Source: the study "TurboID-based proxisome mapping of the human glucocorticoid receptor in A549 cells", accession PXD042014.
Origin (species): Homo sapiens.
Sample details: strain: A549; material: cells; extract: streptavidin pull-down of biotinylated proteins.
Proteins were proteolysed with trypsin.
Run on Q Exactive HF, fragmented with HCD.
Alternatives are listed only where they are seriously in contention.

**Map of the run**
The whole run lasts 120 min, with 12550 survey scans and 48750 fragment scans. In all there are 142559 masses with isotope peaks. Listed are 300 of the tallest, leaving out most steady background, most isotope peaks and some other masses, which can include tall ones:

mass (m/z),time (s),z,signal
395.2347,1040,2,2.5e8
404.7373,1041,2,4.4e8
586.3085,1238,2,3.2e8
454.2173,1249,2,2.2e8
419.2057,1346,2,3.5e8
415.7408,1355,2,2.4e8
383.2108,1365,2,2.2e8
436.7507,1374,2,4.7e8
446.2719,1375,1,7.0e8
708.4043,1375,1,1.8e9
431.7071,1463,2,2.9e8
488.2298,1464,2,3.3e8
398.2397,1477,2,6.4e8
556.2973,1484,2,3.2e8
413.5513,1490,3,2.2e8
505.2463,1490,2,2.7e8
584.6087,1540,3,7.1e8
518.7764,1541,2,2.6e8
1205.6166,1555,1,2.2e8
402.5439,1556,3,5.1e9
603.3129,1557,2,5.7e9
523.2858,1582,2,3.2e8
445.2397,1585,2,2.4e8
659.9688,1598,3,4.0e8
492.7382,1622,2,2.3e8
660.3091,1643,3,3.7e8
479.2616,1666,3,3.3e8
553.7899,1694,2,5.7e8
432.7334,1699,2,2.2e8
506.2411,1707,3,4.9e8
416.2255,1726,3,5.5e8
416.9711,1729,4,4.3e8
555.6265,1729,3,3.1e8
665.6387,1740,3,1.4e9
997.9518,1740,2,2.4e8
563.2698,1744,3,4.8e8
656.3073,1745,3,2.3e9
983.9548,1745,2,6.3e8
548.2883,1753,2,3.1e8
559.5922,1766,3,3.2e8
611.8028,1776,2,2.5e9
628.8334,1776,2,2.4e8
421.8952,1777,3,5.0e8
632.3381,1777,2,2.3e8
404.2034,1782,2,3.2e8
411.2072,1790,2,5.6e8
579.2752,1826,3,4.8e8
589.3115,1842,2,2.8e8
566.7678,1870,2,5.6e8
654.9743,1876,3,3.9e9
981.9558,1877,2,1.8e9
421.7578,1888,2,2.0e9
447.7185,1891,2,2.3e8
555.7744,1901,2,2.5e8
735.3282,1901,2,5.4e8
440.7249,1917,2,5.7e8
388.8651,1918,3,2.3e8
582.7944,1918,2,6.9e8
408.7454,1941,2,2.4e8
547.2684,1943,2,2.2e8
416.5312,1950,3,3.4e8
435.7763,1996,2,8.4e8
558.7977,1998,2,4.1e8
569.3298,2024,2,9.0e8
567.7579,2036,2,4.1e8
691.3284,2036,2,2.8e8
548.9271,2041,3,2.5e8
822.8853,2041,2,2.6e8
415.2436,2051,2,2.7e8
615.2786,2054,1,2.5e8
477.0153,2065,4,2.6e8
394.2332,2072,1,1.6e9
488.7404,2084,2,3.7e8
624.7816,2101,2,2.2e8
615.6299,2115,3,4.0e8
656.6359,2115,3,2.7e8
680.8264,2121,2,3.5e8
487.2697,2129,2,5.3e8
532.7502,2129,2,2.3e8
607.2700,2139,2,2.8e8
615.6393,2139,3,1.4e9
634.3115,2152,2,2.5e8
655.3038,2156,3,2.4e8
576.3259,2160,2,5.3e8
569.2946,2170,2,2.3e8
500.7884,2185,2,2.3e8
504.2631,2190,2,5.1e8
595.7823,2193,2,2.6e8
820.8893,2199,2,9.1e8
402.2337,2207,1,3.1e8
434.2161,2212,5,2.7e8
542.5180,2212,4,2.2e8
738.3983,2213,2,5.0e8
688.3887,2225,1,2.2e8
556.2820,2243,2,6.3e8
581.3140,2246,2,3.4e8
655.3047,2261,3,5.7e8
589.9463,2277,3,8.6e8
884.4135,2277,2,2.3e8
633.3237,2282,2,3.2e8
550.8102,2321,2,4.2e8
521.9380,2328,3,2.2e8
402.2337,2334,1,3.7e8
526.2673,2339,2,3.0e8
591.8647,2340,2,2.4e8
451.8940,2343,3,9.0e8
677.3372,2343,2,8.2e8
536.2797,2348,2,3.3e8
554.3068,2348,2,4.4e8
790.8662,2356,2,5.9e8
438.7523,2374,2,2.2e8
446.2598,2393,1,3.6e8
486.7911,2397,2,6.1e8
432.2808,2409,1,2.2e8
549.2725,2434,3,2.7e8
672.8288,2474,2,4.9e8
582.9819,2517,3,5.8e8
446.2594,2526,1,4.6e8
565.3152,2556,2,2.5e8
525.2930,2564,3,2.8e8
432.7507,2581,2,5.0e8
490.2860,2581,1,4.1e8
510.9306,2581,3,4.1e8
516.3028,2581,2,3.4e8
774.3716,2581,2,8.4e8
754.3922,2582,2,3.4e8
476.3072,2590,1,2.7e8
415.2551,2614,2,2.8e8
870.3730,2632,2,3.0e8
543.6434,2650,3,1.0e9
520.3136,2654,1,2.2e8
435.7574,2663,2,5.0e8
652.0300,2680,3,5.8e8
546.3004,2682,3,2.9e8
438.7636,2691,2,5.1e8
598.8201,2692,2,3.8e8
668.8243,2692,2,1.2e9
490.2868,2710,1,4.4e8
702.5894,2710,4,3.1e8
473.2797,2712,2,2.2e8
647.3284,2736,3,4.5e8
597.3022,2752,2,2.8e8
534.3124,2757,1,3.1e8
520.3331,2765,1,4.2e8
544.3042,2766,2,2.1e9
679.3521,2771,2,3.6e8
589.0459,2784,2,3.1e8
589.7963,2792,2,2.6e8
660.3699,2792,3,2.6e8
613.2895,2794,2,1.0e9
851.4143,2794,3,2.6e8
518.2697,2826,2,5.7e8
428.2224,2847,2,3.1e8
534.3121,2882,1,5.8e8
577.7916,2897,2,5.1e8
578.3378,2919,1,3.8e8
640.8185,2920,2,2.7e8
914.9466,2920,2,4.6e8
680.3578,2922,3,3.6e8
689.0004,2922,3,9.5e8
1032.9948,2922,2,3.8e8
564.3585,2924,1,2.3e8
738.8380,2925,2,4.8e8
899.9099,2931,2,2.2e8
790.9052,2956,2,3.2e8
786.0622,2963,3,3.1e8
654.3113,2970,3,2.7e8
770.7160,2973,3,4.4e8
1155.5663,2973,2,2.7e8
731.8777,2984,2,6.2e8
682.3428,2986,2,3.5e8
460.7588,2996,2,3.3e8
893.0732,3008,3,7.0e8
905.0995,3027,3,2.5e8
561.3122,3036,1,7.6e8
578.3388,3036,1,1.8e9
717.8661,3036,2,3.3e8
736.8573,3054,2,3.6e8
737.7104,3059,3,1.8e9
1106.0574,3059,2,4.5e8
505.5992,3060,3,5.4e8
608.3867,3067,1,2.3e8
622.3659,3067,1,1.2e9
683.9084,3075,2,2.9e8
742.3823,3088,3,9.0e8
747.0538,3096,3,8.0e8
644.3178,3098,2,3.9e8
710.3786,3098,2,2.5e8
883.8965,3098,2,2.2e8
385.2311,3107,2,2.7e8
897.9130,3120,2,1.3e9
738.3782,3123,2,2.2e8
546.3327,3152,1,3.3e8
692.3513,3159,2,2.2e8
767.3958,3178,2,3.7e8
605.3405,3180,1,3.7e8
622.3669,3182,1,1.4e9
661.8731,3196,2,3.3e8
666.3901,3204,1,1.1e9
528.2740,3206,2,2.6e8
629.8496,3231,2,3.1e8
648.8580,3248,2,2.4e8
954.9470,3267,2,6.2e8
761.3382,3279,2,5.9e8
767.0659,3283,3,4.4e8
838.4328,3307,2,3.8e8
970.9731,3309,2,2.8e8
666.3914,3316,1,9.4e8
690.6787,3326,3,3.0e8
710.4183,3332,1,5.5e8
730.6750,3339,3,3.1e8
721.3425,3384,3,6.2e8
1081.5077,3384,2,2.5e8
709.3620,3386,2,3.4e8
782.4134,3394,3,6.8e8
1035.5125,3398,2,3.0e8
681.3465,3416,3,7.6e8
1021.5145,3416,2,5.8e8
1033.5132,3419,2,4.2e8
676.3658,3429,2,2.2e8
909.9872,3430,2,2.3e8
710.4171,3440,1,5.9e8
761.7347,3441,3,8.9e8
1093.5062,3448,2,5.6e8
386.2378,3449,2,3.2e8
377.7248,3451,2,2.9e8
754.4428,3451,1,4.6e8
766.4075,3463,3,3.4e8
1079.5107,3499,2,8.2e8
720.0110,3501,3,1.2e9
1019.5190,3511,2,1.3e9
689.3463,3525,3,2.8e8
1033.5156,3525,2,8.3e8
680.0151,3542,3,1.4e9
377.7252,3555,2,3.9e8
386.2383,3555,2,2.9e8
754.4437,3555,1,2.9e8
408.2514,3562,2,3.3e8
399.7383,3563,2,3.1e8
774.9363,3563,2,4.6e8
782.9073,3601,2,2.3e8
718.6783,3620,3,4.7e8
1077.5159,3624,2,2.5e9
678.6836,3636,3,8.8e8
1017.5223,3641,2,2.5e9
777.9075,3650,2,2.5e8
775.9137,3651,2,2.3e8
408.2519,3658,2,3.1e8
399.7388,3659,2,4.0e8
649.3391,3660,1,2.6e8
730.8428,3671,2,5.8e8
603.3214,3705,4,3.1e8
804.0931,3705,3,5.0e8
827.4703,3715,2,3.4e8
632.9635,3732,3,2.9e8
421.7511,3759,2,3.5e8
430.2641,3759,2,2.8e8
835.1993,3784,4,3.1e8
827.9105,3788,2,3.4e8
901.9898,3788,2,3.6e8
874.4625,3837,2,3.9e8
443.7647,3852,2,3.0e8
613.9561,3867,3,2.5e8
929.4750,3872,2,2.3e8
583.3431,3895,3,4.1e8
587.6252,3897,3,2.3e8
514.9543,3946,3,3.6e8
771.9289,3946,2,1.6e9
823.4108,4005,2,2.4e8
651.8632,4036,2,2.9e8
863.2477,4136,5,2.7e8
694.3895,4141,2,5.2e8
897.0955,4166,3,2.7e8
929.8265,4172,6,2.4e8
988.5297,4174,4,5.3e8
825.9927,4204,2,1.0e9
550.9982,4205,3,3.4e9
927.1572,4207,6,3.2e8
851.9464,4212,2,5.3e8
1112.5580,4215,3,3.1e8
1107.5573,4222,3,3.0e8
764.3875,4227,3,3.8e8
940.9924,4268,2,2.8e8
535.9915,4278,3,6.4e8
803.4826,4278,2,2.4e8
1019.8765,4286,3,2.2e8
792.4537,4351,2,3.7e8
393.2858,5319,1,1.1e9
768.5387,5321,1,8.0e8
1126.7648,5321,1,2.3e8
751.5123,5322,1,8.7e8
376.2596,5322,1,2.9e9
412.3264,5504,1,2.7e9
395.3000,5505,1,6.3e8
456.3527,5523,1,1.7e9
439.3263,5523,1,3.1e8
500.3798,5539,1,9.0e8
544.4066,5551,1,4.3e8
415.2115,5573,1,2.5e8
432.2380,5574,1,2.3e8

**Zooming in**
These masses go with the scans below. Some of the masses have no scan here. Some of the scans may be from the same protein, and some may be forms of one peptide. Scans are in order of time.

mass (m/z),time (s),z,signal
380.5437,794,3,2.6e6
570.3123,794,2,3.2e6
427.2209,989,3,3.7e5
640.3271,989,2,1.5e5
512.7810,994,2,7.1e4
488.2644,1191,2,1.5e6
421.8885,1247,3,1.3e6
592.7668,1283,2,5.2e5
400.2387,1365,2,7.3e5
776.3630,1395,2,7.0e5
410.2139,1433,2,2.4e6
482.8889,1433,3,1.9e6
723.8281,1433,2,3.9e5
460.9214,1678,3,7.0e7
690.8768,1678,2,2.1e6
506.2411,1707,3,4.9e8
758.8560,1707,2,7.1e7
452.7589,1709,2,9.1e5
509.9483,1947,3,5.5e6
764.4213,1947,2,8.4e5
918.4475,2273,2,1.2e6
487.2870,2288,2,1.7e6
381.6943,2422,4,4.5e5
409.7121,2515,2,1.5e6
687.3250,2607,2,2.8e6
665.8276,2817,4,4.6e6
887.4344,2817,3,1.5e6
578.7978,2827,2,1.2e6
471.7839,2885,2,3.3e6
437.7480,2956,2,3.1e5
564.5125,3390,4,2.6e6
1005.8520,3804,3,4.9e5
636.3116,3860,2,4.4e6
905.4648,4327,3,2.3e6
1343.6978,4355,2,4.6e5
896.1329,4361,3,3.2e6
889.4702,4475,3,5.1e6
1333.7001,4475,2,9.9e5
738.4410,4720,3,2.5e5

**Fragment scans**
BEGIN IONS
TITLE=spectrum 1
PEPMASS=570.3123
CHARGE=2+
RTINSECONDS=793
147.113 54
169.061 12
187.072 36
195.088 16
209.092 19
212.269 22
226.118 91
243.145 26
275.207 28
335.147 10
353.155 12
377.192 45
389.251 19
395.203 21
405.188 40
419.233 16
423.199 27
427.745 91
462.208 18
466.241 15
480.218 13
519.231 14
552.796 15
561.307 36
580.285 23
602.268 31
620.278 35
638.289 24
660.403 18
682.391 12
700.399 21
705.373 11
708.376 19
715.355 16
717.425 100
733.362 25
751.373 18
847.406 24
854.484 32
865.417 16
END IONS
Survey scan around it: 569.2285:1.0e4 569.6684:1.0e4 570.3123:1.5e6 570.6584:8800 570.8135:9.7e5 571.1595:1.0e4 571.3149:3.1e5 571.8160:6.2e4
Peak annotations:
147.113  y1
275.207  y2
389.251  y3
660.403  y6
717.425  y7
854.484  y8
427.745  y8 2+
187.072  b2
423.199  b4
480.218  b5
638.289  b7
751.373  b8
865.417  b9
700.399  y7-NH3
419.233  y8-NH3 2+
169.061  b2-H2O
405.188  b4-H2O
462.208  b5-H2O
519.231  b6-H2O
620.278  b7-H2O
733.362  b8-H2O
847.406  b9-H2O
395.203  a4
561.307  precursor-H2O 2+
195.088  HG internal
243.145  NK internal
353.155  HGGT internal
First choice: EGVHGGTLNKK - 0.99
Protein: a variant or close relative of Profilin-2 (PFN2, P35080)

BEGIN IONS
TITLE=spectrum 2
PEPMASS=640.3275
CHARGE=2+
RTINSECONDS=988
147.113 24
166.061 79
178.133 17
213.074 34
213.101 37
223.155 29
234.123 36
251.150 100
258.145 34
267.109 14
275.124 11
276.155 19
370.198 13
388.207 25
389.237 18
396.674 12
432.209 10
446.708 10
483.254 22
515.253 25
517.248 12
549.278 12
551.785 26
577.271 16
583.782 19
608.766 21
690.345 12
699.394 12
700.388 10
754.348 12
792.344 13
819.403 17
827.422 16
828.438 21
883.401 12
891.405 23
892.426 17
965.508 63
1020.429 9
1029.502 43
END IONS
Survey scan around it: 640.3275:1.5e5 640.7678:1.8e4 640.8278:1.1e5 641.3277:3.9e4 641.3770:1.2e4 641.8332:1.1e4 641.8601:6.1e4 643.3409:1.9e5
Peak annotations:
147.113  y1
276.155  y2
389.237  y3
1029.502  y8
515.253  y8 2+
583.782  y9 2+
251.150  b2
388.207  b3
517.248  b4
792.344  b6
396.674  b6 2+
891.405  b7
258.145  y2-H2O
828.438  y7-CH4SO
483.254  y8-CH4SO 2+
551.785  y9-CH4SO 2+
370.198  b3-H2O
223.155  a2
267.109  HE internal
275.124  HH internal
First choice: IHHEM[Oxidation]QVLEK - 0.99
Protein: Mediator of RNA polymerase II transcription subunit 4 (MED4, Q9NPJ6)

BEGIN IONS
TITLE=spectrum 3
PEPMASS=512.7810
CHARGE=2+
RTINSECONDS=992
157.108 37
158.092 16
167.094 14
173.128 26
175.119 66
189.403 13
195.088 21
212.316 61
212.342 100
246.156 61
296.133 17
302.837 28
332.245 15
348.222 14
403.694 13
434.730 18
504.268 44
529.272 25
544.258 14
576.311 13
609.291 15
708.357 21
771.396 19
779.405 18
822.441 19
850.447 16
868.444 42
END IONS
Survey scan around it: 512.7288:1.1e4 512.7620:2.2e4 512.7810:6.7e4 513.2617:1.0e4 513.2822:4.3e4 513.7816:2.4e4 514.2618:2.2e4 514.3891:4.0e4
Peak annotations:
175.119  y1
246.156  y2
771.396  y7
868.444  y8
434.730  y8 2+
609.291  b5
708.357  b6
779.405  b7
850.447  b8
157.108  y1-H2O
158.092  y1-NH3
822.441  a8
504.268  precursor-NH3 2+
First choice: RPPEEVAAR - 0.99
Protein: MICOS complex subunit MIC60 (IMMT, Q16891)

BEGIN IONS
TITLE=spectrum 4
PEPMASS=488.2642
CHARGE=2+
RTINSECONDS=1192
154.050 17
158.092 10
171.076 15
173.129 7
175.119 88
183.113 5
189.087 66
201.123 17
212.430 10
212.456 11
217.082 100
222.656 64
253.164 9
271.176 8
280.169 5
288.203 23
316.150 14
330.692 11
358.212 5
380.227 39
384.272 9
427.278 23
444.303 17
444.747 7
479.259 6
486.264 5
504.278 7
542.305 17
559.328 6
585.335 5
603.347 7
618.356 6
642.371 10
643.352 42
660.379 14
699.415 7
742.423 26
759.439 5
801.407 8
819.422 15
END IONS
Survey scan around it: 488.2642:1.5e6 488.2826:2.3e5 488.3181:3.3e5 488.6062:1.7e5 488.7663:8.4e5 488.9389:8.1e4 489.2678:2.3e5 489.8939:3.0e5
Peak annotations:
175.119  y1
444.303  y3
559.328  y4
280.169  y4 2+
660.379  y5
330.692  y5 2+
759.439  y6
380.227  y6 2+
444.747  y7 2+
217.082  b2
316.150  b3
801.407  b7
158.092  y1-NH3
427.278  y3-NH3
542.305  y4-NH3
642.371  y5-H2O
643.352  y5-NH3
742.423  y6-NH3
189.087  a2
479.259  precursor-H2O 2+
173.129  VT-CO internal
183.113  VT-H2O internal
201.123  VT internal
486.264  TDLR internal
First choice: SEVTDLRR - 0.99
Protein: Keratin, type I cytoskeletal 19 (KRT19, P08727) (or a close relative)

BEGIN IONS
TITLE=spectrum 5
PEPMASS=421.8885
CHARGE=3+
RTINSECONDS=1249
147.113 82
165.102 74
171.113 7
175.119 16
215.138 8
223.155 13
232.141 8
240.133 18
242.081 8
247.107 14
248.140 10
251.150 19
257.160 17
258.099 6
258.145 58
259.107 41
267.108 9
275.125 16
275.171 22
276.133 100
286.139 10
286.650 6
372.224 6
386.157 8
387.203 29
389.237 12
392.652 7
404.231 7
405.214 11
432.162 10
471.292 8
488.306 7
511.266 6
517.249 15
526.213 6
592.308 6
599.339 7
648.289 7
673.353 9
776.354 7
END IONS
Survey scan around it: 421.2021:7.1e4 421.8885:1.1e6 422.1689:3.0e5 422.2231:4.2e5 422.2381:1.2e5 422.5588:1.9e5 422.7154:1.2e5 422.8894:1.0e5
Against scan 2, the neutral mass is about 16.00 Da lighter. Recurring here: scan 2's b2, b4, y1 and y3. Moved by the same mass: scan 2's b6 to 776.354.
Peak annotations:
147.113  y1
389.237  y3
488.306  y4
251.150  b2
517.249  b4
648.289  b5
776.354  b6
258.145  y2-H2O
599.339  y5-NH3
223.155  a2
First choice: IHHEMQVLEK - 0.99
Protein: Mediator of RNA polymerase II transcription subunit 4 (MED4, Q9NPJ6)

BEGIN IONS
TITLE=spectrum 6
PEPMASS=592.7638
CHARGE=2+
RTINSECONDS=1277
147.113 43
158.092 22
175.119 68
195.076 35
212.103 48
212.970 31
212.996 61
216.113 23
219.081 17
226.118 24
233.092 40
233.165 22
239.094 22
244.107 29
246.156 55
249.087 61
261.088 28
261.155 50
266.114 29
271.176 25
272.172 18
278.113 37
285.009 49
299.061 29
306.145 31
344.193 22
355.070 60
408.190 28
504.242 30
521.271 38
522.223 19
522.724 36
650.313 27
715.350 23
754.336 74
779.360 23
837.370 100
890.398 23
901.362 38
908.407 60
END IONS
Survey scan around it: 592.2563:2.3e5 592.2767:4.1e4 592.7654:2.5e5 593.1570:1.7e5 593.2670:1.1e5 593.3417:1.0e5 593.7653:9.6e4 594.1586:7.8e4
Peak annotations:
147.113  y1
261.155  y2
408.190  y3
521.271  y4
650.313  y5
779.360  y6
278.113  b2
344.193  y3-CH4SO
504.242  y4-NH3
890.398  y7-NH3
261.088  b2-NH3
First choice: YNQEELM[Oxidation]NK - 0.99
Protein: Nuclear receptor coactivator 2 (NCOA2, Q15596)

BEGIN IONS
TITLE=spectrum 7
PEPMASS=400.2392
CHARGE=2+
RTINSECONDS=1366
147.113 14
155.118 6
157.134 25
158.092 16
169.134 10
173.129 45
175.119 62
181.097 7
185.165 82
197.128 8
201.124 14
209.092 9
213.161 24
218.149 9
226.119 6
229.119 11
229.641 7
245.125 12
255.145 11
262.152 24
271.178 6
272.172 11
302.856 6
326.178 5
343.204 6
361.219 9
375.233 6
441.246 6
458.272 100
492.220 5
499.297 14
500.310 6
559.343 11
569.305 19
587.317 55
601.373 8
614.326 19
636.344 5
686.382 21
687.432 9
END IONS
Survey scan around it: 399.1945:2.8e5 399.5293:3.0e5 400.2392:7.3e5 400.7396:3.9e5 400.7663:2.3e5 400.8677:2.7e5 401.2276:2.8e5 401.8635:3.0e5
Peak annotations:
175.119  y1
262.152  y2
361.219  y3
458.272  y4
229.641  y4 2+
587.317  y5
686.382  y6
213.161  b2
158.092  y1-NH3
245.125  y2-NH3
441.246  y4-NH3
569.305  y5-H2O
185.165  a2
169.134  PV-CO internal
197.128  PV internal
201.124  VE-CO internal
229.119  VE internal
First choice: LVEPVSR - 0.99
Protein: Very long-chain specific acyl-CoA dehydrogenase, mitochondrial (ACADVL, P49748)

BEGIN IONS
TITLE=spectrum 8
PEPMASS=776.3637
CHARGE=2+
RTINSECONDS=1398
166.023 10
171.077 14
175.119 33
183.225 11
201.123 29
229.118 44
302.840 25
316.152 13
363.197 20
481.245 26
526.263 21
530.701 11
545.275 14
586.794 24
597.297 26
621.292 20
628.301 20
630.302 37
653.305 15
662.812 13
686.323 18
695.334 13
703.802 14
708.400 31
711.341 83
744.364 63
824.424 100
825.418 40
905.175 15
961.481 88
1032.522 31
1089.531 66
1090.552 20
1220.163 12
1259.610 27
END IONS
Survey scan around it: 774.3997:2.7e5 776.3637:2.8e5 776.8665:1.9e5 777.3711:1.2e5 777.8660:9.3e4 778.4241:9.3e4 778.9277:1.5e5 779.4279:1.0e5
Peak annotations:
175.119  y1
363.197  y3
526.263  y4
597.297  y5
711.341  y6
824.424  y7
961.481  y8
481.245  y8 2+
1032.522  y9
1089.531  y10
545.275  y10 2+
229.118  b2
316.152  b3
1259.610  y12-CH4SO
653.305  y12-H2O 2+
201.123  a2
744.364  precursor-CH4SO 2+
First choice: VESM[Oxidation]GAHLNAYSTR - 0.99
Protein: Cytochrome b-c1 complex subunit 1, mitochondrial (UQCRC1, P31930)

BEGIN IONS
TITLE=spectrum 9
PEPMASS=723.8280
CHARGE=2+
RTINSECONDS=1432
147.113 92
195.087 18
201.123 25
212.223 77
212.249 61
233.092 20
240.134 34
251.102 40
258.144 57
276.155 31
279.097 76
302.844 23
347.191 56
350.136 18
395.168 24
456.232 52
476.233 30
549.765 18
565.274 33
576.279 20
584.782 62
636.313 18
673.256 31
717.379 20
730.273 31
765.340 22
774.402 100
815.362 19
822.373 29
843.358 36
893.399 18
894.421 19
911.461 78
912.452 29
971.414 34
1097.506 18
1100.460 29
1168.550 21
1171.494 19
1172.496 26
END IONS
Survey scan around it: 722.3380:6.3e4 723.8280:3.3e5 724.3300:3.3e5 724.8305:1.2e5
Peak annotations:
147.113  y1
276.155  y2
347.191  y3
476.233  y4
717.379  y6
774.402  y7
911.461  y8
456.232  y8 2+
1097.506  y10
1168.550  y11
584.782  y11 2+
279.097  b2
350.136  b3
673.256  b6
730.273  b7
843.358  b8
971.414  b9
1100.460  b10
1171.494  b11
258.144  y2-H2O
894.421  y8-NH3
576.279  y11-NH3 2+
251.102  a2
815.362  a8
195.087  HG internal
395.168  AGEH internal
1172.496  b11 M+1
First choice: YDAGEHGLQEAEK - 0.99
Protein: Ubiquitin carboxyl-terminal hydrolase 7 (USP7, Q93009)

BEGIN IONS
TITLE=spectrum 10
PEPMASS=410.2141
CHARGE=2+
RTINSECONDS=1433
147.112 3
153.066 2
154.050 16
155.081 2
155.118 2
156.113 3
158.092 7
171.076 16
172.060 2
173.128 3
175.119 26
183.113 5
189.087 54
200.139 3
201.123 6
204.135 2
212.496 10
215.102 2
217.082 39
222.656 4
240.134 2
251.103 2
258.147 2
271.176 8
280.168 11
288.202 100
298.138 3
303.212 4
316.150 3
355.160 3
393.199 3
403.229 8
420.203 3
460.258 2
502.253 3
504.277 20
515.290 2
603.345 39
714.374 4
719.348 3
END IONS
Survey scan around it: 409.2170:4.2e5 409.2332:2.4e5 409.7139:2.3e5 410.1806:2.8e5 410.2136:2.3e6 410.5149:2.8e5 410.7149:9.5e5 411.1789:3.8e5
Against scan 4, this peptide measures about 156.10 Da lighter. Recurring here: scan 4's b2, b3 and y1. Moved by the same mass: that scan's y3 to 288.202 (y2 here), y4 to 403.229 (y3 here), y5 to 504.277 (y4 here), y6 to 603.345 (y5 here).
Peak annotations:
175.119  y1
288.202  y2
403.229  y3
504.277  y4
603.345  y5
217.082  b2
316.150  b3
158.092  y1-NH3
271.176  y2-NH3
714.374  y6-H2O
298.138  b3-H2O
189.087  a2
173.128  VT-CO internal
183.113  VT-H2O internal
201.123  VT internal
First choice: SEVTDLR - 0.99
Protein: Keratin, type I cytoskeletal 19 (KRT19, P08727) (or a close relative)

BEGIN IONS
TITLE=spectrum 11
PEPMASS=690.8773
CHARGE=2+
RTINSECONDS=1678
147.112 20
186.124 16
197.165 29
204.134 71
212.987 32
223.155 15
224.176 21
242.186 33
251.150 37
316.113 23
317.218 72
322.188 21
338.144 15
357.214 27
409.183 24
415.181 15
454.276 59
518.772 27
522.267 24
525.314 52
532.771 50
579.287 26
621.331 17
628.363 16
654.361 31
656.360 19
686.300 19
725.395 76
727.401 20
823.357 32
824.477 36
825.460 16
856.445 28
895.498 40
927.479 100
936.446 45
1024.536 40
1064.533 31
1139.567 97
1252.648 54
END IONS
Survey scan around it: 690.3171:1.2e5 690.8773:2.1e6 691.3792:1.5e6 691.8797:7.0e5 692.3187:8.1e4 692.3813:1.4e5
Peak annotations:
147.112  y1
204.134  y2
317.218  y3
454.276  y4
525.314  y5
654.361  y6
725.395  y7
895.498  y9
1024.536  y10
1139.567  y11
1252.648  y12
242.186  b2
357.214  b3
656.360  b6
727.401  b7
856.445  b8
927.479  b9
1064.533  b10
532.771  b10 2+
186.124  y2-H2O
224.176  b2-H2O
628.363  a6
223.155  HL-CO internal
251.150  HL internal
316.113  DEA internal
322.188  AHL internal
338.144  EAH internal
409.183  AEAH internal
415.181  DEAV internal
First choice: KLDEAVAEAHLGK - 0.99
Protein: Adenosylhomocysteinase (AHCY, P23526)

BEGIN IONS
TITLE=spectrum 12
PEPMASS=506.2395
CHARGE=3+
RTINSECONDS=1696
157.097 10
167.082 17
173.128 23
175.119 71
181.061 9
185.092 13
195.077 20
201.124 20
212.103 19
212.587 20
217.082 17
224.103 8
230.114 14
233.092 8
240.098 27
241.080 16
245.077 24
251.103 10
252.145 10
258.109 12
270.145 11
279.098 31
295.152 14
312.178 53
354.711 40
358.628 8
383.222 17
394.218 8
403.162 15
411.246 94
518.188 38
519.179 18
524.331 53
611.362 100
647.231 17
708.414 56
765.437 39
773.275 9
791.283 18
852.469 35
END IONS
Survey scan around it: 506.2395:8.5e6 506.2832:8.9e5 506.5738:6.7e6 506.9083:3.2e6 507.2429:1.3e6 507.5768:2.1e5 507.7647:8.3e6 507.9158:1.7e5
Peak annotations:
175.119  y1
312.178  y2
411.246  y3
524.331  y4
611.362  y5
708.414  y6
354.711  y6 2+
765.437  y7
383.222  y7 2+
852.469  y8
258.109  b2
295.152  y2-NH3
394.218  y3-NH3
240.098  b2-H2O
241.080  b2-NH3
403.162  b3-H2O
518.188  b4-H2O
647.231  b5-H2O
791.283  b7-H2O
230.114  a2
157.097  PS-CO internal
167.082  PS-H2O internal
173.128  SI-CO internal
185.092  PS internal
201.124  SI internal
217.082  ES internal
245.077  DE internal
251.103  YD-CO internal
279.098  YD internal
First choice: QEYDESGPSIVHR - 0.99
Protein: Actin, cytoplasmic 2 (ACTG1, P63261) (or a close relative)

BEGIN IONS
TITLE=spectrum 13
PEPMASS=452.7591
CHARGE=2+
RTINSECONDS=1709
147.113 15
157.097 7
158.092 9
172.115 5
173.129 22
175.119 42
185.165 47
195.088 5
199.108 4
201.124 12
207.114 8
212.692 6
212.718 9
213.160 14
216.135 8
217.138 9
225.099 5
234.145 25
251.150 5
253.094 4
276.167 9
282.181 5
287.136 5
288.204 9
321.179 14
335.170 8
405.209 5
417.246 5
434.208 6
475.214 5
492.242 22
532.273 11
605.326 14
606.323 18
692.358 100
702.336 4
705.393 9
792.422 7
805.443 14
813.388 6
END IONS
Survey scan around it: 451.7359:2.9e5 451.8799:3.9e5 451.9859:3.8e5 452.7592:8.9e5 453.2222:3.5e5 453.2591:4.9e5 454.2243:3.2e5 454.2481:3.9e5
Peak annotations:
175.119  y1
405.209  y3
492.242  y4
605.326  y5
692.358  y6
805.443  y7
213.160  b2
158.092  y1-NH3
287.136  y2-NH3
475.214  y4-NH3
282.181  b3-H2O
185.165  a2
173.129  LS-CO internal
201.124  LS internal
First choice: VLSISTER - 0.99
Protein: BRCA2-interacting transcriptional repressor EMSY (EMSY, Q7Z589)

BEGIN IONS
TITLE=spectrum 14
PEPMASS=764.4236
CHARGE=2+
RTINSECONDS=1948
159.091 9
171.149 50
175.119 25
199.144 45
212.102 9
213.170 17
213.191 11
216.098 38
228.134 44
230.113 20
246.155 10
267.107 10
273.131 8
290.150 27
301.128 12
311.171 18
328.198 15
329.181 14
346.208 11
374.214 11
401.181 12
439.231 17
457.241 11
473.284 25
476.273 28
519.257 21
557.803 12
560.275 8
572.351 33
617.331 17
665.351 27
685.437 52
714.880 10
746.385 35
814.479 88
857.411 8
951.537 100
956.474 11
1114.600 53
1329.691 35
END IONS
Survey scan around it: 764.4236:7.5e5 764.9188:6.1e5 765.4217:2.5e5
Peak annotations:
175.119  y1
246.155  y2
374.214  y3
473.284  y4
572.351  y5
685.437  y6
814.479  y7
951.537  y8
476.273  y8 2+
1114.600  y9
557.803  y9 2+
1329.691  y11
665.351  y11 2+
714.880  y12 2+
199.144  b2
956.474  b8
560.275  b5-NH3
171.149  a2
216.098  SQ internal
228.134  VQ internal
267.107  HE internal
301.128  YH internal
First choice: VVSQYHELVVQAR - 0.90
Protein: MICOS complex subunit MIC60 (IMMT, Q16891)

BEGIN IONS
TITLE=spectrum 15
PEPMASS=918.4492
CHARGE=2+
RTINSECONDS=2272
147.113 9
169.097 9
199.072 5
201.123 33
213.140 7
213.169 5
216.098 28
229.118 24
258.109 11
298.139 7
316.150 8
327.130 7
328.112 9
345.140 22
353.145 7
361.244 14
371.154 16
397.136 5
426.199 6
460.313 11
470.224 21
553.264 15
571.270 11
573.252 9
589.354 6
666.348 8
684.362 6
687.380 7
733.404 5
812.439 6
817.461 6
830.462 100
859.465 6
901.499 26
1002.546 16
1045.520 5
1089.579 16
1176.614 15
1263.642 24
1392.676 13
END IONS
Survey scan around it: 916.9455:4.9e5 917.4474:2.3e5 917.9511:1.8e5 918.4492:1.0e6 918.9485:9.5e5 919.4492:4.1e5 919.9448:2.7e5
Peak annotations:
147.113  y1
361.244  y3
460.313  y4
589.354  y5
733.404  y7
830.462  y8
901.499  y9
1002.546  y10
1089.579  y11
1176.614  y12
1263.642  y13
1392.676  y14
229.118  b2
316.150  b3
573.252  b5
298.139  b3-H2O
426.199  b4-H2O
201.123  a2
169.097  AP internal
216.098  SQ internal
258.109  QE internal
327.130  SQE-H2O internal
345.140  SQE internal
371.154  PGSE internal
470.224  PGSEV internal
571.270  PGSEVT internal
First choice: DLSQESSSTAPGSEVTIK - 0.99
Protein: Nuclear receptor coactivator 2 (NCOA2, Q15596)

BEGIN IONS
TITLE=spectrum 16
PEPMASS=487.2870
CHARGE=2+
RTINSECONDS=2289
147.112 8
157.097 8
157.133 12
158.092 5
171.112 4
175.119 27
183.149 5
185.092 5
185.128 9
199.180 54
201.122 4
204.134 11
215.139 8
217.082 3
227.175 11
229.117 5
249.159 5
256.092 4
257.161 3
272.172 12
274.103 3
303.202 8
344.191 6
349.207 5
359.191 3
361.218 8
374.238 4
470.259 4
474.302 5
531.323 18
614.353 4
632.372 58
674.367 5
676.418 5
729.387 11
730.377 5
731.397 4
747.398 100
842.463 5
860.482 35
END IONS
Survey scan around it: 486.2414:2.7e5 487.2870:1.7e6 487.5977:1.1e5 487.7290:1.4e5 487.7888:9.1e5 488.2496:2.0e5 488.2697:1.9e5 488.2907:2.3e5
Peak annotations:
175.119  y1
361.218  y3
474.302  y4
531.323  y5
632.372  y6
747.398  y7
860.482  y8
227.175  b2
158.092  y1-NH3
257.161  y2-NH3
344.191  y3-NH3
729.387  y7-H2O
730.377  y7-NH3
842.463  y8-H2O
199.180  a2
171.112  GI internal
201.122  IS internal
217.082  DT internal
229.117  LD internal
256.092  DTG-H2O internal
274.103  DTG internal
359.191  TGIS internal
First choice: ILDTGISVR - 0.99
Protein: Nipped-B-like protein (NIPBL, Q6KC79)

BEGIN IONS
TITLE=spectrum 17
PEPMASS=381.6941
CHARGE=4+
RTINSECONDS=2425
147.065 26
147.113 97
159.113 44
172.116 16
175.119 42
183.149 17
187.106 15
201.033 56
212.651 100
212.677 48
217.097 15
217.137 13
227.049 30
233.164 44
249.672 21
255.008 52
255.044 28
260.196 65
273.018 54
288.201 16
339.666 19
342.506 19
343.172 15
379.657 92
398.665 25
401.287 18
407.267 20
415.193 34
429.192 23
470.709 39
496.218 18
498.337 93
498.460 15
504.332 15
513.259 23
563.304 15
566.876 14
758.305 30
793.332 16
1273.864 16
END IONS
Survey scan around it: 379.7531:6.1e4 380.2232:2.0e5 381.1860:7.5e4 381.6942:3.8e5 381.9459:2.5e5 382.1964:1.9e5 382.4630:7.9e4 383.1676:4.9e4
Peak annotations:
147.113  y1
260.196  y2
407.267  y3
758.305  b6
379.657  b6 2+
429.192  b7 2+
First choice: FDKDHDVM[Oxidation]LFLK - 0.90
Protein: Ubiquitin carboxyl-terminal hydrolase 7 (USP7, Q93009)

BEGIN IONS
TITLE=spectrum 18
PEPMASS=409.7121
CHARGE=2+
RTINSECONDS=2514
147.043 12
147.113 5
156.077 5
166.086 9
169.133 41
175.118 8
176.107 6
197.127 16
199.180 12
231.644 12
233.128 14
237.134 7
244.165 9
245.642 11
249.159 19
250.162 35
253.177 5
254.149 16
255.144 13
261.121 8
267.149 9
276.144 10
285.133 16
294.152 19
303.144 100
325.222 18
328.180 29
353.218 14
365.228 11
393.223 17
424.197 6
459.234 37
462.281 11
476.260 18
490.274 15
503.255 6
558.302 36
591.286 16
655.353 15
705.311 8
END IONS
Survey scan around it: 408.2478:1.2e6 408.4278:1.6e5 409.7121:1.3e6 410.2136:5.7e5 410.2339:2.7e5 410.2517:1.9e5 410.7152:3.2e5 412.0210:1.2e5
Peak annotations:
166.086  y1
303.144  y2
459.234  y4
558.302  y5
655.353  y6
328.180  y6 2+
261.121  b2
285.133  y2-H2O
233.128  a2
254.149  PVG internal
294.152  GVH internal
353.218  PVGV internal
393.223  VGVH internal
490.274  PVGVH internal
First choice: YPVGVHF - 0.99
Protein: Adenosylhomocysteinase (AHCY, P23526)

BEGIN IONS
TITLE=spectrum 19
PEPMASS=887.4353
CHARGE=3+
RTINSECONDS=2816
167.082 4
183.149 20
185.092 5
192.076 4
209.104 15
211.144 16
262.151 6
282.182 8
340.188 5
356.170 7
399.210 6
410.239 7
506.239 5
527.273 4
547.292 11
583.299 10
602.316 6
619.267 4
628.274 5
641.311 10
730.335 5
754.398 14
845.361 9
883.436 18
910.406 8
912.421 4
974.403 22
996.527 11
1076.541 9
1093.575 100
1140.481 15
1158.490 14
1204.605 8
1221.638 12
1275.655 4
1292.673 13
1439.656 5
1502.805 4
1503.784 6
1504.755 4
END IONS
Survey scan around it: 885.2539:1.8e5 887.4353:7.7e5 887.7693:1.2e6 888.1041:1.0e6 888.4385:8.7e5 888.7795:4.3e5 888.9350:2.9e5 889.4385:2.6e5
Peak annotations:
262.151  y2
399.210  y3
527.273  y4
641.311  y5
754.398  y6
883.436  y7
996.527  y8
1093.575  y9
547.292  y9 2+
1221.638  y10
1292.673  y11
1502.805  y13
209.104  b2
356.170  b3
583.299  b6
730.335  b7
845.361  b8
974.403  b9
1158.490  b11
628.274  b12 2+
1439.656  b14
1076.541  y9-NH3
1204.605  y10-NH3
602.316  y10-H2O 2+
1275.655  y11-NH3
910.406  b9-CH4SO
1140.481  b11-H2O
619.267  b12-H2O 2+
167.082  PS-H2O internal
183.149  PL-CO internal
185.092  PS internal
211.144  PL internal
282.182  PLA internal
340.188  PLE internal
410.239  PLAQ internal
First choice: AHFGGIM[Oxidation]DEPSPLAQPLELNQHSR - 0.99
Protein: Isoform 4 of Acetyl-CoA carboxylase 1 (ACACA, Q13085-4)

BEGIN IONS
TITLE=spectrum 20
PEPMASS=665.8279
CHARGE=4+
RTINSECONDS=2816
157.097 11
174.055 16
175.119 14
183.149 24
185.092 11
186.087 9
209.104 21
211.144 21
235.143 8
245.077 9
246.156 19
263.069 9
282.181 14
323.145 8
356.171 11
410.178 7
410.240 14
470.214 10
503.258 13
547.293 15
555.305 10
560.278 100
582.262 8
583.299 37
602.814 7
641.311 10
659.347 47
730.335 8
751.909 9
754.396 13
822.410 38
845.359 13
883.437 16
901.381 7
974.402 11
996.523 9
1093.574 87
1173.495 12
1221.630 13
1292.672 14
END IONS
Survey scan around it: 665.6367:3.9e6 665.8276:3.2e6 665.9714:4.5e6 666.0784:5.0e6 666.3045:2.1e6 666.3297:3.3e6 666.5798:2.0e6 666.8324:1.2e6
The same neutral mass as scan 19, in a different charge state and at about the same time. Recurring here: scan 19's y5, y6, y7, y8, y9, y9 2+, y10 and y11.
Peak annotations:
175.119  y1
641.311  y5
754.396  y6
883.437  y7
996.523  y8
1093.574  y9
547.293  y9 2+
1221.630  y10
1292.672  y11
751.909  y13 2+
209.104  b2
356.171  b3
470.214  b5
583.299  b6
730.335  b7
845.359  b8
974.402  b9
555.305  a6
157.097  PS-CO internal
183.149  PL-CO internal
185.092  PS internal
211.144  PL internal
245.077  DE internal
263.069  M[Oxidation]D internal
282.181  PLA internal
410.240  PLAQ internal
First choice: AHFGGIM[Oxidation]DEPSPLAQPLELNQHSR - 0.99
Protein: Isoform 4 of Acetyl-CoA carboxylase 1 (ACACA, Q13085-4)

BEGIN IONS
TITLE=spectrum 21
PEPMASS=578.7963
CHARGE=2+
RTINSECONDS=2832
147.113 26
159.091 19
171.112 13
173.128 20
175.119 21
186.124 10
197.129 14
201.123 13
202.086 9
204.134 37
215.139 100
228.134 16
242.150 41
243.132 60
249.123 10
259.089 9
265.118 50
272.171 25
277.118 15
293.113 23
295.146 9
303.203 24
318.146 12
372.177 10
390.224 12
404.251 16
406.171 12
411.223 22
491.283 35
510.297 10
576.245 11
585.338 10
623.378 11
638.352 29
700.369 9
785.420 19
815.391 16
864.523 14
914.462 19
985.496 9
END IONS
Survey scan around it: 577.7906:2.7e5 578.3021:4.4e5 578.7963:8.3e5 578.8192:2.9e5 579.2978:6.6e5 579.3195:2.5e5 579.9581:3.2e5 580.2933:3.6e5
Peak annotations:
147.113  y1
204.134  y2
303.203  y3
404.251  y4
491.283  y5
638.352  y6
785.420  y7
914.462  y8
243.132  b2
372.177  b3
186.124  y2-H2O
215.139  a2
173.128  TV-CO internal
201.123  TV internal
249.123  EF-CO internal
277.118  EF internal
295.146  FF internal
First choice: LEEFFSTVGK - 0.99
Protein: RNA-binding protein 39 (RBM39, Q14498)

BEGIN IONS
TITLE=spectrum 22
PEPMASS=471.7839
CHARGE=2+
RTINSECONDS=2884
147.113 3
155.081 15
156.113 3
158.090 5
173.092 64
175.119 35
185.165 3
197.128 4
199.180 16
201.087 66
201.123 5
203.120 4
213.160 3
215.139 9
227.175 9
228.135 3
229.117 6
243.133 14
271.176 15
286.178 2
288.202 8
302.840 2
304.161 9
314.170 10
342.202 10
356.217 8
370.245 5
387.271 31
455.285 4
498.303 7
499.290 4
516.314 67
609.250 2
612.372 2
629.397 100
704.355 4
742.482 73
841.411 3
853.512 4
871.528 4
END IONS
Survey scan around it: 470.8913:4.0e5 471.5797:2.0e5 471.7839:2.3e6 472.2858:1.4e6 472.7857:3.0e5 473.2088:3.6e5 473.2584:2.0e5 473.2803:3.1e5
Peak annotations:
175.119  y1
288.202  y2
387.271  y3
516.314  y4
629.397  y5
742.482  y6
871.528  y7
201.087  b2
314.170  b3
158.090  y1-NH3
271.176  y2-NH3
370.245  y3-NH3
498.303  y4-H2O
499.290  y4-NH3
612.372  y5-NH3
853.512  y7-H2O
173.092  a2
286.178  a3
185.165  VL-CO internal
199.180  LL-CO internal
201.123  EV-CO internal
213.160  VL internal
215.139  EL-CO internal
227.175  LL internal
229.117  EV internal
243.133  EL internal
342.202  LEV internal
356.217  ELL internal
455.285  LLEV internal
First choice: AELLEVLR - 0.65 or AELELVLR - 0.05

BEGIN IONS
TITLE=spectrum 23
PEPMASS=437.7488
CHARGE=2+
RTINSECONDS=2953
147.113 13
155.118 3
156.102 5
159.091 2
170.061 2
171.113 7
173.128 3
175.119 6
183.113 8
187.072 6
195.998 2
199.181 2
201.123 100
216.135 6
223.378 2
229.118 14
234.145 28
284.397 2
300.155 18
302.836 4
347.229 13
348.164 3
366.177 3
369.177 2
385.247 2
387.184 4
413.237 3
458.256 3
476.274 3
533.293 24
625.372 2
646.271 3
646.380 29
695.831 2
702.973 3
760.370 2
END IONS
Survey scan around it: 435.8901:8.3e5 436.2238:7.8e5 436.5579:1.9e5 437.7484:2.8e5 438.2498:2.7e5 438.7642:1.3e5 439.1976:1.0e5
Peak annotations:
147.113  y1
234.145  y2
347.229  y3
476.274  y4
533.293  y5
646.380  y6
229.118  b2
216.135  y2-H2O
201.123  a2
171.113  LG internal
187.072  GE internal
300.155  LGE internal
413.237  LLGE internal
First choice: DLLGELSK - 0.99
Protein: BRCA2-interacting transcriptional repressor EMSY (EMSY, Q7Z589)

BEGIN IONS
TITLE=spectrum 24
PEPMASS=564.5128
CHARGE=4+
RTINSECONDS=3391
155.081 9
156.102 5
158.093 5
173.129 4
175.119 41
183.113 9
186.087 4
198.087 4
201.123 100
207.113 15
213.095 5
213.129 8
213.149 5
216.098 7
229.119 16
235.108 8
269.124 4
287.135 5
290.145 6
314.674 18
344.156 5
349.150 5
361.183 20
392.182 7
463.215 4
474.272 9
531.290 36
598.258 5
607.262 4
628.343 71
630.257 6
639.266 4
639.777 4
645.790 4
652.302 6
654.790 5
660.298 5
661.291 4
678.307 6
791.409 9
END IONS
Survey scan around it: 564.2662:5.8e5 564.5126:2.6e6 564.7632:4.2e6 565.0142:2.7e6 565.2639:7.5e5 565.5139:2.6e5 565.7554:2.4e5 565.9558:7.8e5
Peak annotations: nothing assigned
First choice: unknown

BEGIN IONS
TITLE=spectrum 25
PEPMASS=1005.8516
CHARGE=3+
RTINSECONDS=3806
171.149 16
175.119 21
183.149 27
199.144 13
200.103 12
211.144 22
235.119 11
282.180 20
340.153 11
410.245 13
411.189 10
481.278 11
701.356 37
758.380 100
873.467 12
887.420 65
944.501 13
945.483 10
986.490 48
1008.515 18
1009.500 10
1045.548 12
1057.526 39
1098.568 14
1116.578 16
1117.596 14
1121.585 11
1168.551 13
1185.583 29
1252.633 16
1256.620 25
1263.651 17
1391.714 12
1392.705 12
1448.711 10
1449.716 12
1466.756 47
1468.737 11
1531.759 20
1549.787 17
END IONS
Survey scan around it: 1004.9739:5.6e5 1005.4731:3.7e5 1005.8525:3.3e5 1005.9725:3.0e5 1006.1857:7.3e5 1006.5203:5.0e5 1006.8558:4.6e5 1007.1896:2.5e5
Peak annotations:
175.119  y1
701.356  y6
758.380  y7
887.420  y8
986.490  y9
1057.526  y10
1185.583  y11
1256.620  y12
1466.756  y14
199.144  b2
873.467  b7
944.501  b8
1045.548  b9
1116.578  b10
1263.651  b11
1391.714  b12
1549.787  b14
1168.551  y11-NH3
1098.568  b10-H2O
1531.759  b14-H2O
171.149  a2
183.149  PL-CO internal
200.103  AQ internal
211.144  PL internal
282.180  PLA internal
481.278  PLAQA internal
First choice: VVFNYLHATAFQGTPLAQAVEGPSENVR - 0.99
Protein: Cytochrome b-c1 complex subunit 1, mitochondrial (UQCRC1, P31930)

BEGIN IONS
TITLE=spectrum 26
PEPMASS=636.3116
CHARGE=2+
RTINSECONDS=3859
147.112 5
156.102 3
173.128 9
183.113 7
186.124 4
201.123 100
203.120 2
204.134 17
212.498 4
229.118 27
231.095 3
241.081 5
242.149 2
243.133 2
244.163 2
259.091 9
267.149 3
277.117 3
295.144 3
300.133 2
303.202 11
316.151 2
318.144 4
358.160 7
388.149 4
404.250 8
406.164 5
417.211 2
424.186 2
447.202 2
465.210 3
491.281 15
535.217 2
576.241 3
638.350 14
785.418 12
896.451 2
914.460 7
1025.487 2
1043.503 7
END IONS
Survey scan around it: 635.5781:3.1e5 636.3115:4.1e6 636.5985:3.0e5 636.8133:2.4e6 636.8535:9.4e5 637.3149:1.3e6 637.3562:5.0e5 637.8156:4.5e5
Against scan 21, the neutral mass is about 115.03 Da heavier. Shared peaks include scan 21's y1, y2, y3, y4, y5, y6, y7 and y8. Moved by the same mass: that scan's b2 to 358.160 (b3 here).
Peak annotations:
147.112  y1
204.134  y2
303.202  y3
404.250  y4
491.281  y5
638.350  y6
785.418  y7
914.460  y8
1043.503  y9
229.118  b2
358.160  b3
186.124  y2-H2O
896.451  y8-H2O
1025.487  y9-H2O
201.123  a2
231.095  EE-CO internal
241.081  EE-H2O internal
243.133  LE internal
259.091  EE internal
267.149  FF-CO internal
277.117  EF internal
295.144  FF internal
424.186  EFF internal
First choice: DLEEFFSTVGK - 0.99
Protein: RNA-binding protein 39 (RBM39, Q14498)

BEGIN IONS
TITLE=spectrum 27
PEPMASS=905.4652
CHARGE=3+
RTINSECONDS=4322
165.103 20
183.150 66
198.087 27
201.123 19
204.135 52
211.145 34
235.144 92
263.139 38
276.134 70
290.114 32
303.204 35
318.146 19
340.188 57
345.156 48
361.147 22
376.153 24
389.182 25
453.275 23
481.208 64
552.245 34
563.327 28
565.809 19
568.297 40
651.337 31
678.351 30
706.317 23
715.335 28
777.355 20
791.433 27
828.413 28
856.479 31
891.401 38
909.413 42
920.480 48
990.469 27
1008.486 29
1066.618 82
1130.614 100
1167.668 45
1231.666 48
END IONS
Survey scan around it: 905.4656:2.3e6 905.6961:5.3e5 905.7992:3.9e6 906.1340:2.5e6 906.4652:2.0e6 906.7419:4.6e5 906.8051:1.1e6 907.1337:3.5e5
Peak annotations:
204.135  y2
303.204  y3
563.327  y5
678.351  y6
791.433  y7
920.480  y8
1130.614  y10
565.809  y10 2+
1231.666  y11
263.139  b2
481.208  b3
552.245  b4
909.413  b9
1008.486  b10
856.479  y8-CH4SO
1066.618  y10-CH4SO
1167.668  y11-CH4SO
706.317  b6-H2O
777.355  b7-H2O
891.401  b9-H2O
990.469  b10-H2O
235.144  a2
183.150  PI-CO internal
201.123  SI internal
211.145  PI internal
276.134  FQ internal
290.114  W[Dioxidation]A internal
318.146  VW[Dioxidation] internal
340.188  PIE internal
376.153  IDM[Oxidation] internal
389.182  VW[Dioxidation]A internal
453.275  PIEI internal
568.297  PIEID internal
715.335  PIEIDM[Oxidation] internal
First choice: YVW[Dioxidation]AATAGGVFQSITPIEIDM[Oxidation]IVGK - 0.90
Protein: Profilin-2 (PFN2, P35080)

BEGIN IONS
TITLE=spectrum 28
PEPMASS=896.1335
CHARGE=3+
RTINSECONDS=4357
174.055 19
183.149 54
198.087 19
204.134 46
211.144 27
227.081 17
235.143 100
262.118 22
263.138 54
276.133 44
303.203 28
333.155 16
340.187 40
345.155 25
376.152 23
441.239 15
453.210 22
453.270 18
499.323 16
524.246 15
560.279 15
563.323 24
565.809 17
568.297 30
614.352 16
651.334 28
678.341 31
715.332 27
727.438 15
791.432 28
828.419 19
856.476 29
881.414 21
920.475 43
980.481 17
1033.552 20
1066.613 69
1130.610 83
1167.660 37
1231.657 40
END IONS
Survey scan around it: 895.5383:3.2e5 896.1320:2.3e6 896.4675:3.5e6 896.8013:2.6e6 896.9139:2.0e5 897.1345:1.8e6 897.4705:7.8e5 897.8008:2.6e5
Compared with scan 27, the neutral mass is about 28.00 Da lighter. Recurring here: scan 27's y3, y5, y6, y7, y8, y10, y10 2+ and y11. Moved by the same mass: scan 27's b3 to 453.210, b4 to 524.246, b9 to 881.414, b10 to 980.481.
Peak annotations:
204.134  y2
303.203  y3
563.323  y5
678.341  y6
791.432  y7
920.475  y8
1033.552  y9
1130.610  y10
565.809  y10 2+
1231.657  y11
263.138  b2
453.210  b3
524.246  b4
881.414  b9
980.481  b10
499.323  y5-CH4SO
614.352  y6-CH4SO
727.438  y7-CH4SO
856.476  y8-CH4SO
1066.613  y10-CH4SO
1167.660  y11-CH4SO
235.143  a2
183.149  PI-CO internal
211.144  PI internal
262.118  W[Trp->Kynurenin]A internal
276.133  FQ internal
333.155  W[Trp->Kynurenin]AA internal
340.187  PIE internal
376.152  IDM[Oxidation] internal
453.270  PIEI internal
568.297  PIEID internal
715.332  PIEIDM[Oxidation] internal
First choice: YVW[Trp->Kynurenin]AATAGGVFQSITPIEIDM[Oxidation]IVGK - 0.90
Protein: Profilin-2 (PFN2, P35080)

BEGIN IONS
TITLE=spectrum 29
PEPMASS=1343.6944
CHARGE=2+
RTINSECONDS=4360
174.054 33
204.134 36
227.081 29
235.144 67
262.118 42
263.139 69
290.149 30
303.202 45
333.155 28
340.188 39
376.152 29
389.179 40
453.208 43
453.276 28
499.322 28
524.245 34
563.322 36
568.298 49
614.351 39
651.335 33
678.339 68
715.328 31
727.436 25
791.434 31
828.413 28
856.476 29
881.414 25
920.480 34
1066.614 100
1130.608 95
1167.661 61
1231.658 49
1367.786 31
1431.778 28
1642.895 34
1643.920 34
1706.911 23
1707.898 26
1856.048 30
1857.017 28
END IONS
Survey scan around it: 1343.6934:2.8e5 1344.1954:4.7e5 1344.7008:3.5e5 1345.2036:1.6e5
Same neutral mass as scan 28, in a different charge state and at about the same time. The peaks in common include scan 28's y2, y3, y5, y6, y7, y8, y10 and y11.
Peak annotations:
204.134  y2
303.202  y3
563.322  y5
678.339  y6
791.434  y7
920.480  y8
1130.608  y10
1231.658  y11
1431.778  y13
1706.911  y15
263.139  b2
453.208  b3
524.245  b4
881.414  b9
499.322  y5-CH4SO
614.351  y6-CH4SO
727.436  y7-CH4SO
856.476  y8-CH4SO
1066.614  y10-CH4SO
1167.661  y11-CH4SO
1642.895  y15-CH4SO
235.144  a2
262.118  W[Trp->Kynurenin]A internal
290.149  VW[Trp->Kynurenin] internal
333.155  W[Trp->Kynurenin]AA internal
340.188  PIE internal
376.152  IDM[Oxidation] internal
568.298  PIEID internal
715.328  PIEIDM[Oxidation] internal
First choice: YVW[Trp->Kynurenin]AATAGGVFQSITPIEIDM[Oxidation]IVGK - 0.90
Protein: Profilin-2 (PFN2, P35080)

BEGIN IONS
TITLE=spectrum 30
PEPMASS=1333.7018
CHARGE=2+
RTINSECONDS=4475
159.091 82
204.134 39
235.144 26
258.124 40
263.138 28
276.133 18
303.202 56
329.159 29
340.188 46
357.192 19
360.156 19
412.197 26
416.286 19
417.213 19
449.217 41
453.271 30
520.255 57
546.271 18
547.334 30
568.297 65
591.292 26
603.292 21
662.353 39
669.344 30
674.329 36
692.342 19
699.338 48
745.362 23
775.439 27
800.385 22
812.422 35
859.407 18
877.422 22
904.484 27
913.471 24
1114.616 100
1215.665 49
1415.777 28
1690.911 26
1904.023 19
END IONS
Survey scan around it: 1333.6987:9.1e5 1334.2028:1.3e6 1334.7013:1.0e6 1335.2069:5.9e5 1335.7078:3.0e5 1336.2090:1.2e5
Compared with scan 29, this peptide measures about 19.99 Da lighter. Recurring here: that scan's b2, y2 and y3.
Peak annotations:
204.134  y2
303.202  y3
416.286  y4
662.353  y6
775.439  y7
904.484  y8
1114.616  y10
1215.665  y11
1415.777  y13
1690.911  y15
1904.023  y18
263.138  b2
449.217  b3
520.255  b4
591.292  b5
692.342  b6
877.422  b9
674.329  b6-H2O
745.362  b7-H2O
859.407  b9-H2O
235.144  a2
258.124  WA internal
276.133  FQ internal
329.159  WAA internal
340.188  PIE internal
357.192  VWA internal
360.156  IDM internal
453.271  PIEI internal
568.297  PIEID internal
699.338  PIEIDM internal
159.091  imm(W)
First choice: YVWAATAGGVFQSITPIEIDMIVGK - 0.99
Protein: Profilin-2 (PFN2, P35080)

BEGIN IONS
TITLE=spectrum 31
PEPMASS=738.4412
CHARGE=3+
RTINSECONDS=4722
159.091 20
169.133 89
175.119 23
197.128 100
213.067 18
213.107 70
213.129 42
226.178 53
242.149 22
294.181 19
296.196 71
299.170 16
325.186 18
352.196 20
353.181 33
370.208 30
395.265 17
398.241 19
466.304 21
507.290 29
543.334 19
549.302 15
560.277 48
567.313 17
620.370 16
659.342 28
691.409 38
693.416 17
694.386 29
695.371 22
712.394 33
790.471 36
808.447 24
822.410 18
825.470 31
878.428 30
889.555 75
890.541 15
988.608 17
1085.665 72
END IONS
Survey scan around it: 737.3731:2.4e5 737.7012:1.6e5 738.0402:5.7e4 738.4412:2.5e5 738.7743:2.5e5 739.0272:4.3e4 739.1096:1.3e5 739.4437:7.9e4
Peak annotations:
294.181  y2
197.128  y3 2+
507.290  y4
620.370  y5
691.409  y6
790.471  y7
889.555  y8
988.608  y9
1085.665  y10
543.334  y10 2+
242.149  b2
370.208  b3
712.394  b6
825.470  b7
352.196  b3-H2O
353.181  b3-NH3
567.313  b5-NH3
694.386  b6-H2O
695.371  b6-NH3
808.447  b7-NH3
296.196  VPV internal
299.170  ALN internal
395.265  VPVV internal
First choice: QIQITQLFGVPVVVALNVFK - 0.99
Protein: Monofunctional C1-tetrahydrofolate synthase, mitochondrial (MTHFD1L, Q6UB35)

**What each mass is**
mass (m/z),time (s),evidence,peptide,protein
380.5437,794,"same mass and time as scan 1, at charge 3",EGVHGGTLNKK,a variant or close relative of PFN2
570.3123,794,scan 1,EGVHGGTLNKK,a variant or close relative of PFN2
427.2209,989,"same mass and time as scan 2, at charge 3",IHHEM[Oxidation]QVLEK,MED4
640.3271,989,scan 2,IHHEM[Oxidation]QVLEK,MED4
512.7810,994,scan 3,RPPEEVAAR,IMMT
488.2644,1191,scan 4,SEVTDLRR,KRT19 (or a close relative)
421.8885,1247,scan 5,IHHEMQVLEK,MED4
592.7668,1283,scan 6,YNQEELM[Oxidation]NK,NCOA2
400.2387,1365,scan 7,LVEPVSR,ACADVL
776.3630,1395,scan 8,VESM[Oxidation]GAHLNAYSTR,UQCRC1
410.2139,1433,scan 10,SEVTDLR,KRT19 (or a close relative)
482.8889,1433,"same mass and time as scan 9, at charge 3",YDAGEHGLQEAEK,USP7
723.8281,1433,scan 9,YDAGEHGLQEAEK,USP7
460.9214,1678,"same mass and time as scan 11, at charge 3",KLDEAVAEAHLGK,AHCY
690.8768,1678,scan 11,KLDEAVAEAHLGK,AHCY
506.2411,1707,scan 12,QEYDESGPSIVHR,ACTG1 (or a close relative)
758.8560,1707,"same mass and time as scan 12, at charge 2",QEYDESGPSIVHR,ACTG1 (or a close relative)
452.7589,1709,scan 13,VLSISTER,EMSY
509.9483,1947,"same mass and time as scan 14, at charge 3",VVSQYHELVVQAR,IMMT
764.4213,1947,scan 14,VVSQYHELVVQAR,IMMT
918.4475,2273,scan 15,DLSQESSSTAPGSEVTIK,NCOA2
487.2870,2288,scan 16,ILDTGISVR,NIPBL
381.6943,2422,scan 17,FDKDHDVM[Oxidation]LFLK,USP7
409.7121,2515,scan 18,YPVGVHF,AHCY
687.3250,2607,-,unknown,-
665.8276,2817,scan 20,AHFGGIM[Oxidation]DEPSPLAQPLELNQHSR,ACACA
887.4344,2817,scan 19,AHFGGIM[Oxidation]DEPSPLAQPLELNQHSR,ACACA
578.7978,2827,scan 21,LEEFFSTVGK,RBM39
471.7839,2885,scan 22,AELLEVLR (uncertain),-
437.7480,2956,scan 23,DLLGELSK,EMSY
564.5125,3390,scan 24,unknown,-
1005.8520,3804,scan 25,VVFNYLHATAFQGTPLAQAVEGPSENVR,UQCRC1
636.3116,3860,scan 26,DLEEFFSTVGK,RBM39
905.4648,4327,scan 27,YVW[Dioxidation]AATAGGVFQSITPIEIDM[Oxidation]IVGK,PFN2
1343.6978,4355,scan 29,YVW[Trp->Kynurenin]AATAGGVFQSITPIEIDM[Oxidation]IVGK,PFN2
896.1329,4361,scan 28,YVW[Trp->Kynurenin]AATAGGVFQSITPIEIDM[Oxidation]IVGK,PFN2
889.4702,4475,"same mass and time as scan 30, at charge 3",YVWAATAGGVFQSITPIEIDMIVGK,PFN2
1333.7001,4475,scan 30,YVWAATAGGVFQSITPIEIDMIVGK,PFN2
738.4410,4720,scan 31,QIQITQLFGVPVVVALNVFK,MTHFD1L

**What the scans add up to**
- Scans 1, 27, 28, 29 and 30: 2 peptides of Profilin-2 (PFN2, P35080) or of its close relatives.
- Scans 3 and 14: 2 peptides of MICOS complex subunit MIC60 (IMMT, Q16891). These scans cover residues 197-205 and 354-366 of its 758 residues.
- Scans 4 and 10: 2 peptides of Keratin, type I cytoskeletal 19 (KRT19, P08727). These scans cover residues 294-301 of its 400 residues. Each could also come from a close relative.
- Scans 6 and 15: 2 peptides of Nuclear receptor coactivator 2 (NCOA2, Q15596). These scans cover residues 149-157 and 714-731 of its 1464 residues.
- Scans 8 and 25: 2 peptides of Cytochrome b-c1 complex subunit 1, mitochondrial (UQCRC1, P31930). These scans cover residues 113-126 and 182-209 of its 480 residues.
- Scans 9 and 17: 2 peptides of Ubiquitin carboxyl-terminal hydrolase 7 (USP7, Q93009). These scans cover residues 379-391 and 679-690 of its 1102 residues.
- Scans 11 and 18: 2 peptides of Adenosylhomocysteinase (AHCY, P23526). These scans cover residues 379-385 and 389-401 of its 432 residues.
- Scans 13 and 23: 2 peptides of BRCA2-interacting transcriptional repressor EMSY (EMSY, Q7Z589). These scans cover residues 47-62 of its 1322 residues.
- Scans 21 and 26: 2 peptides of RNA-binding protein 39 (RBM39, Q14498). These scans cover residues 168-178 of its 530 residues.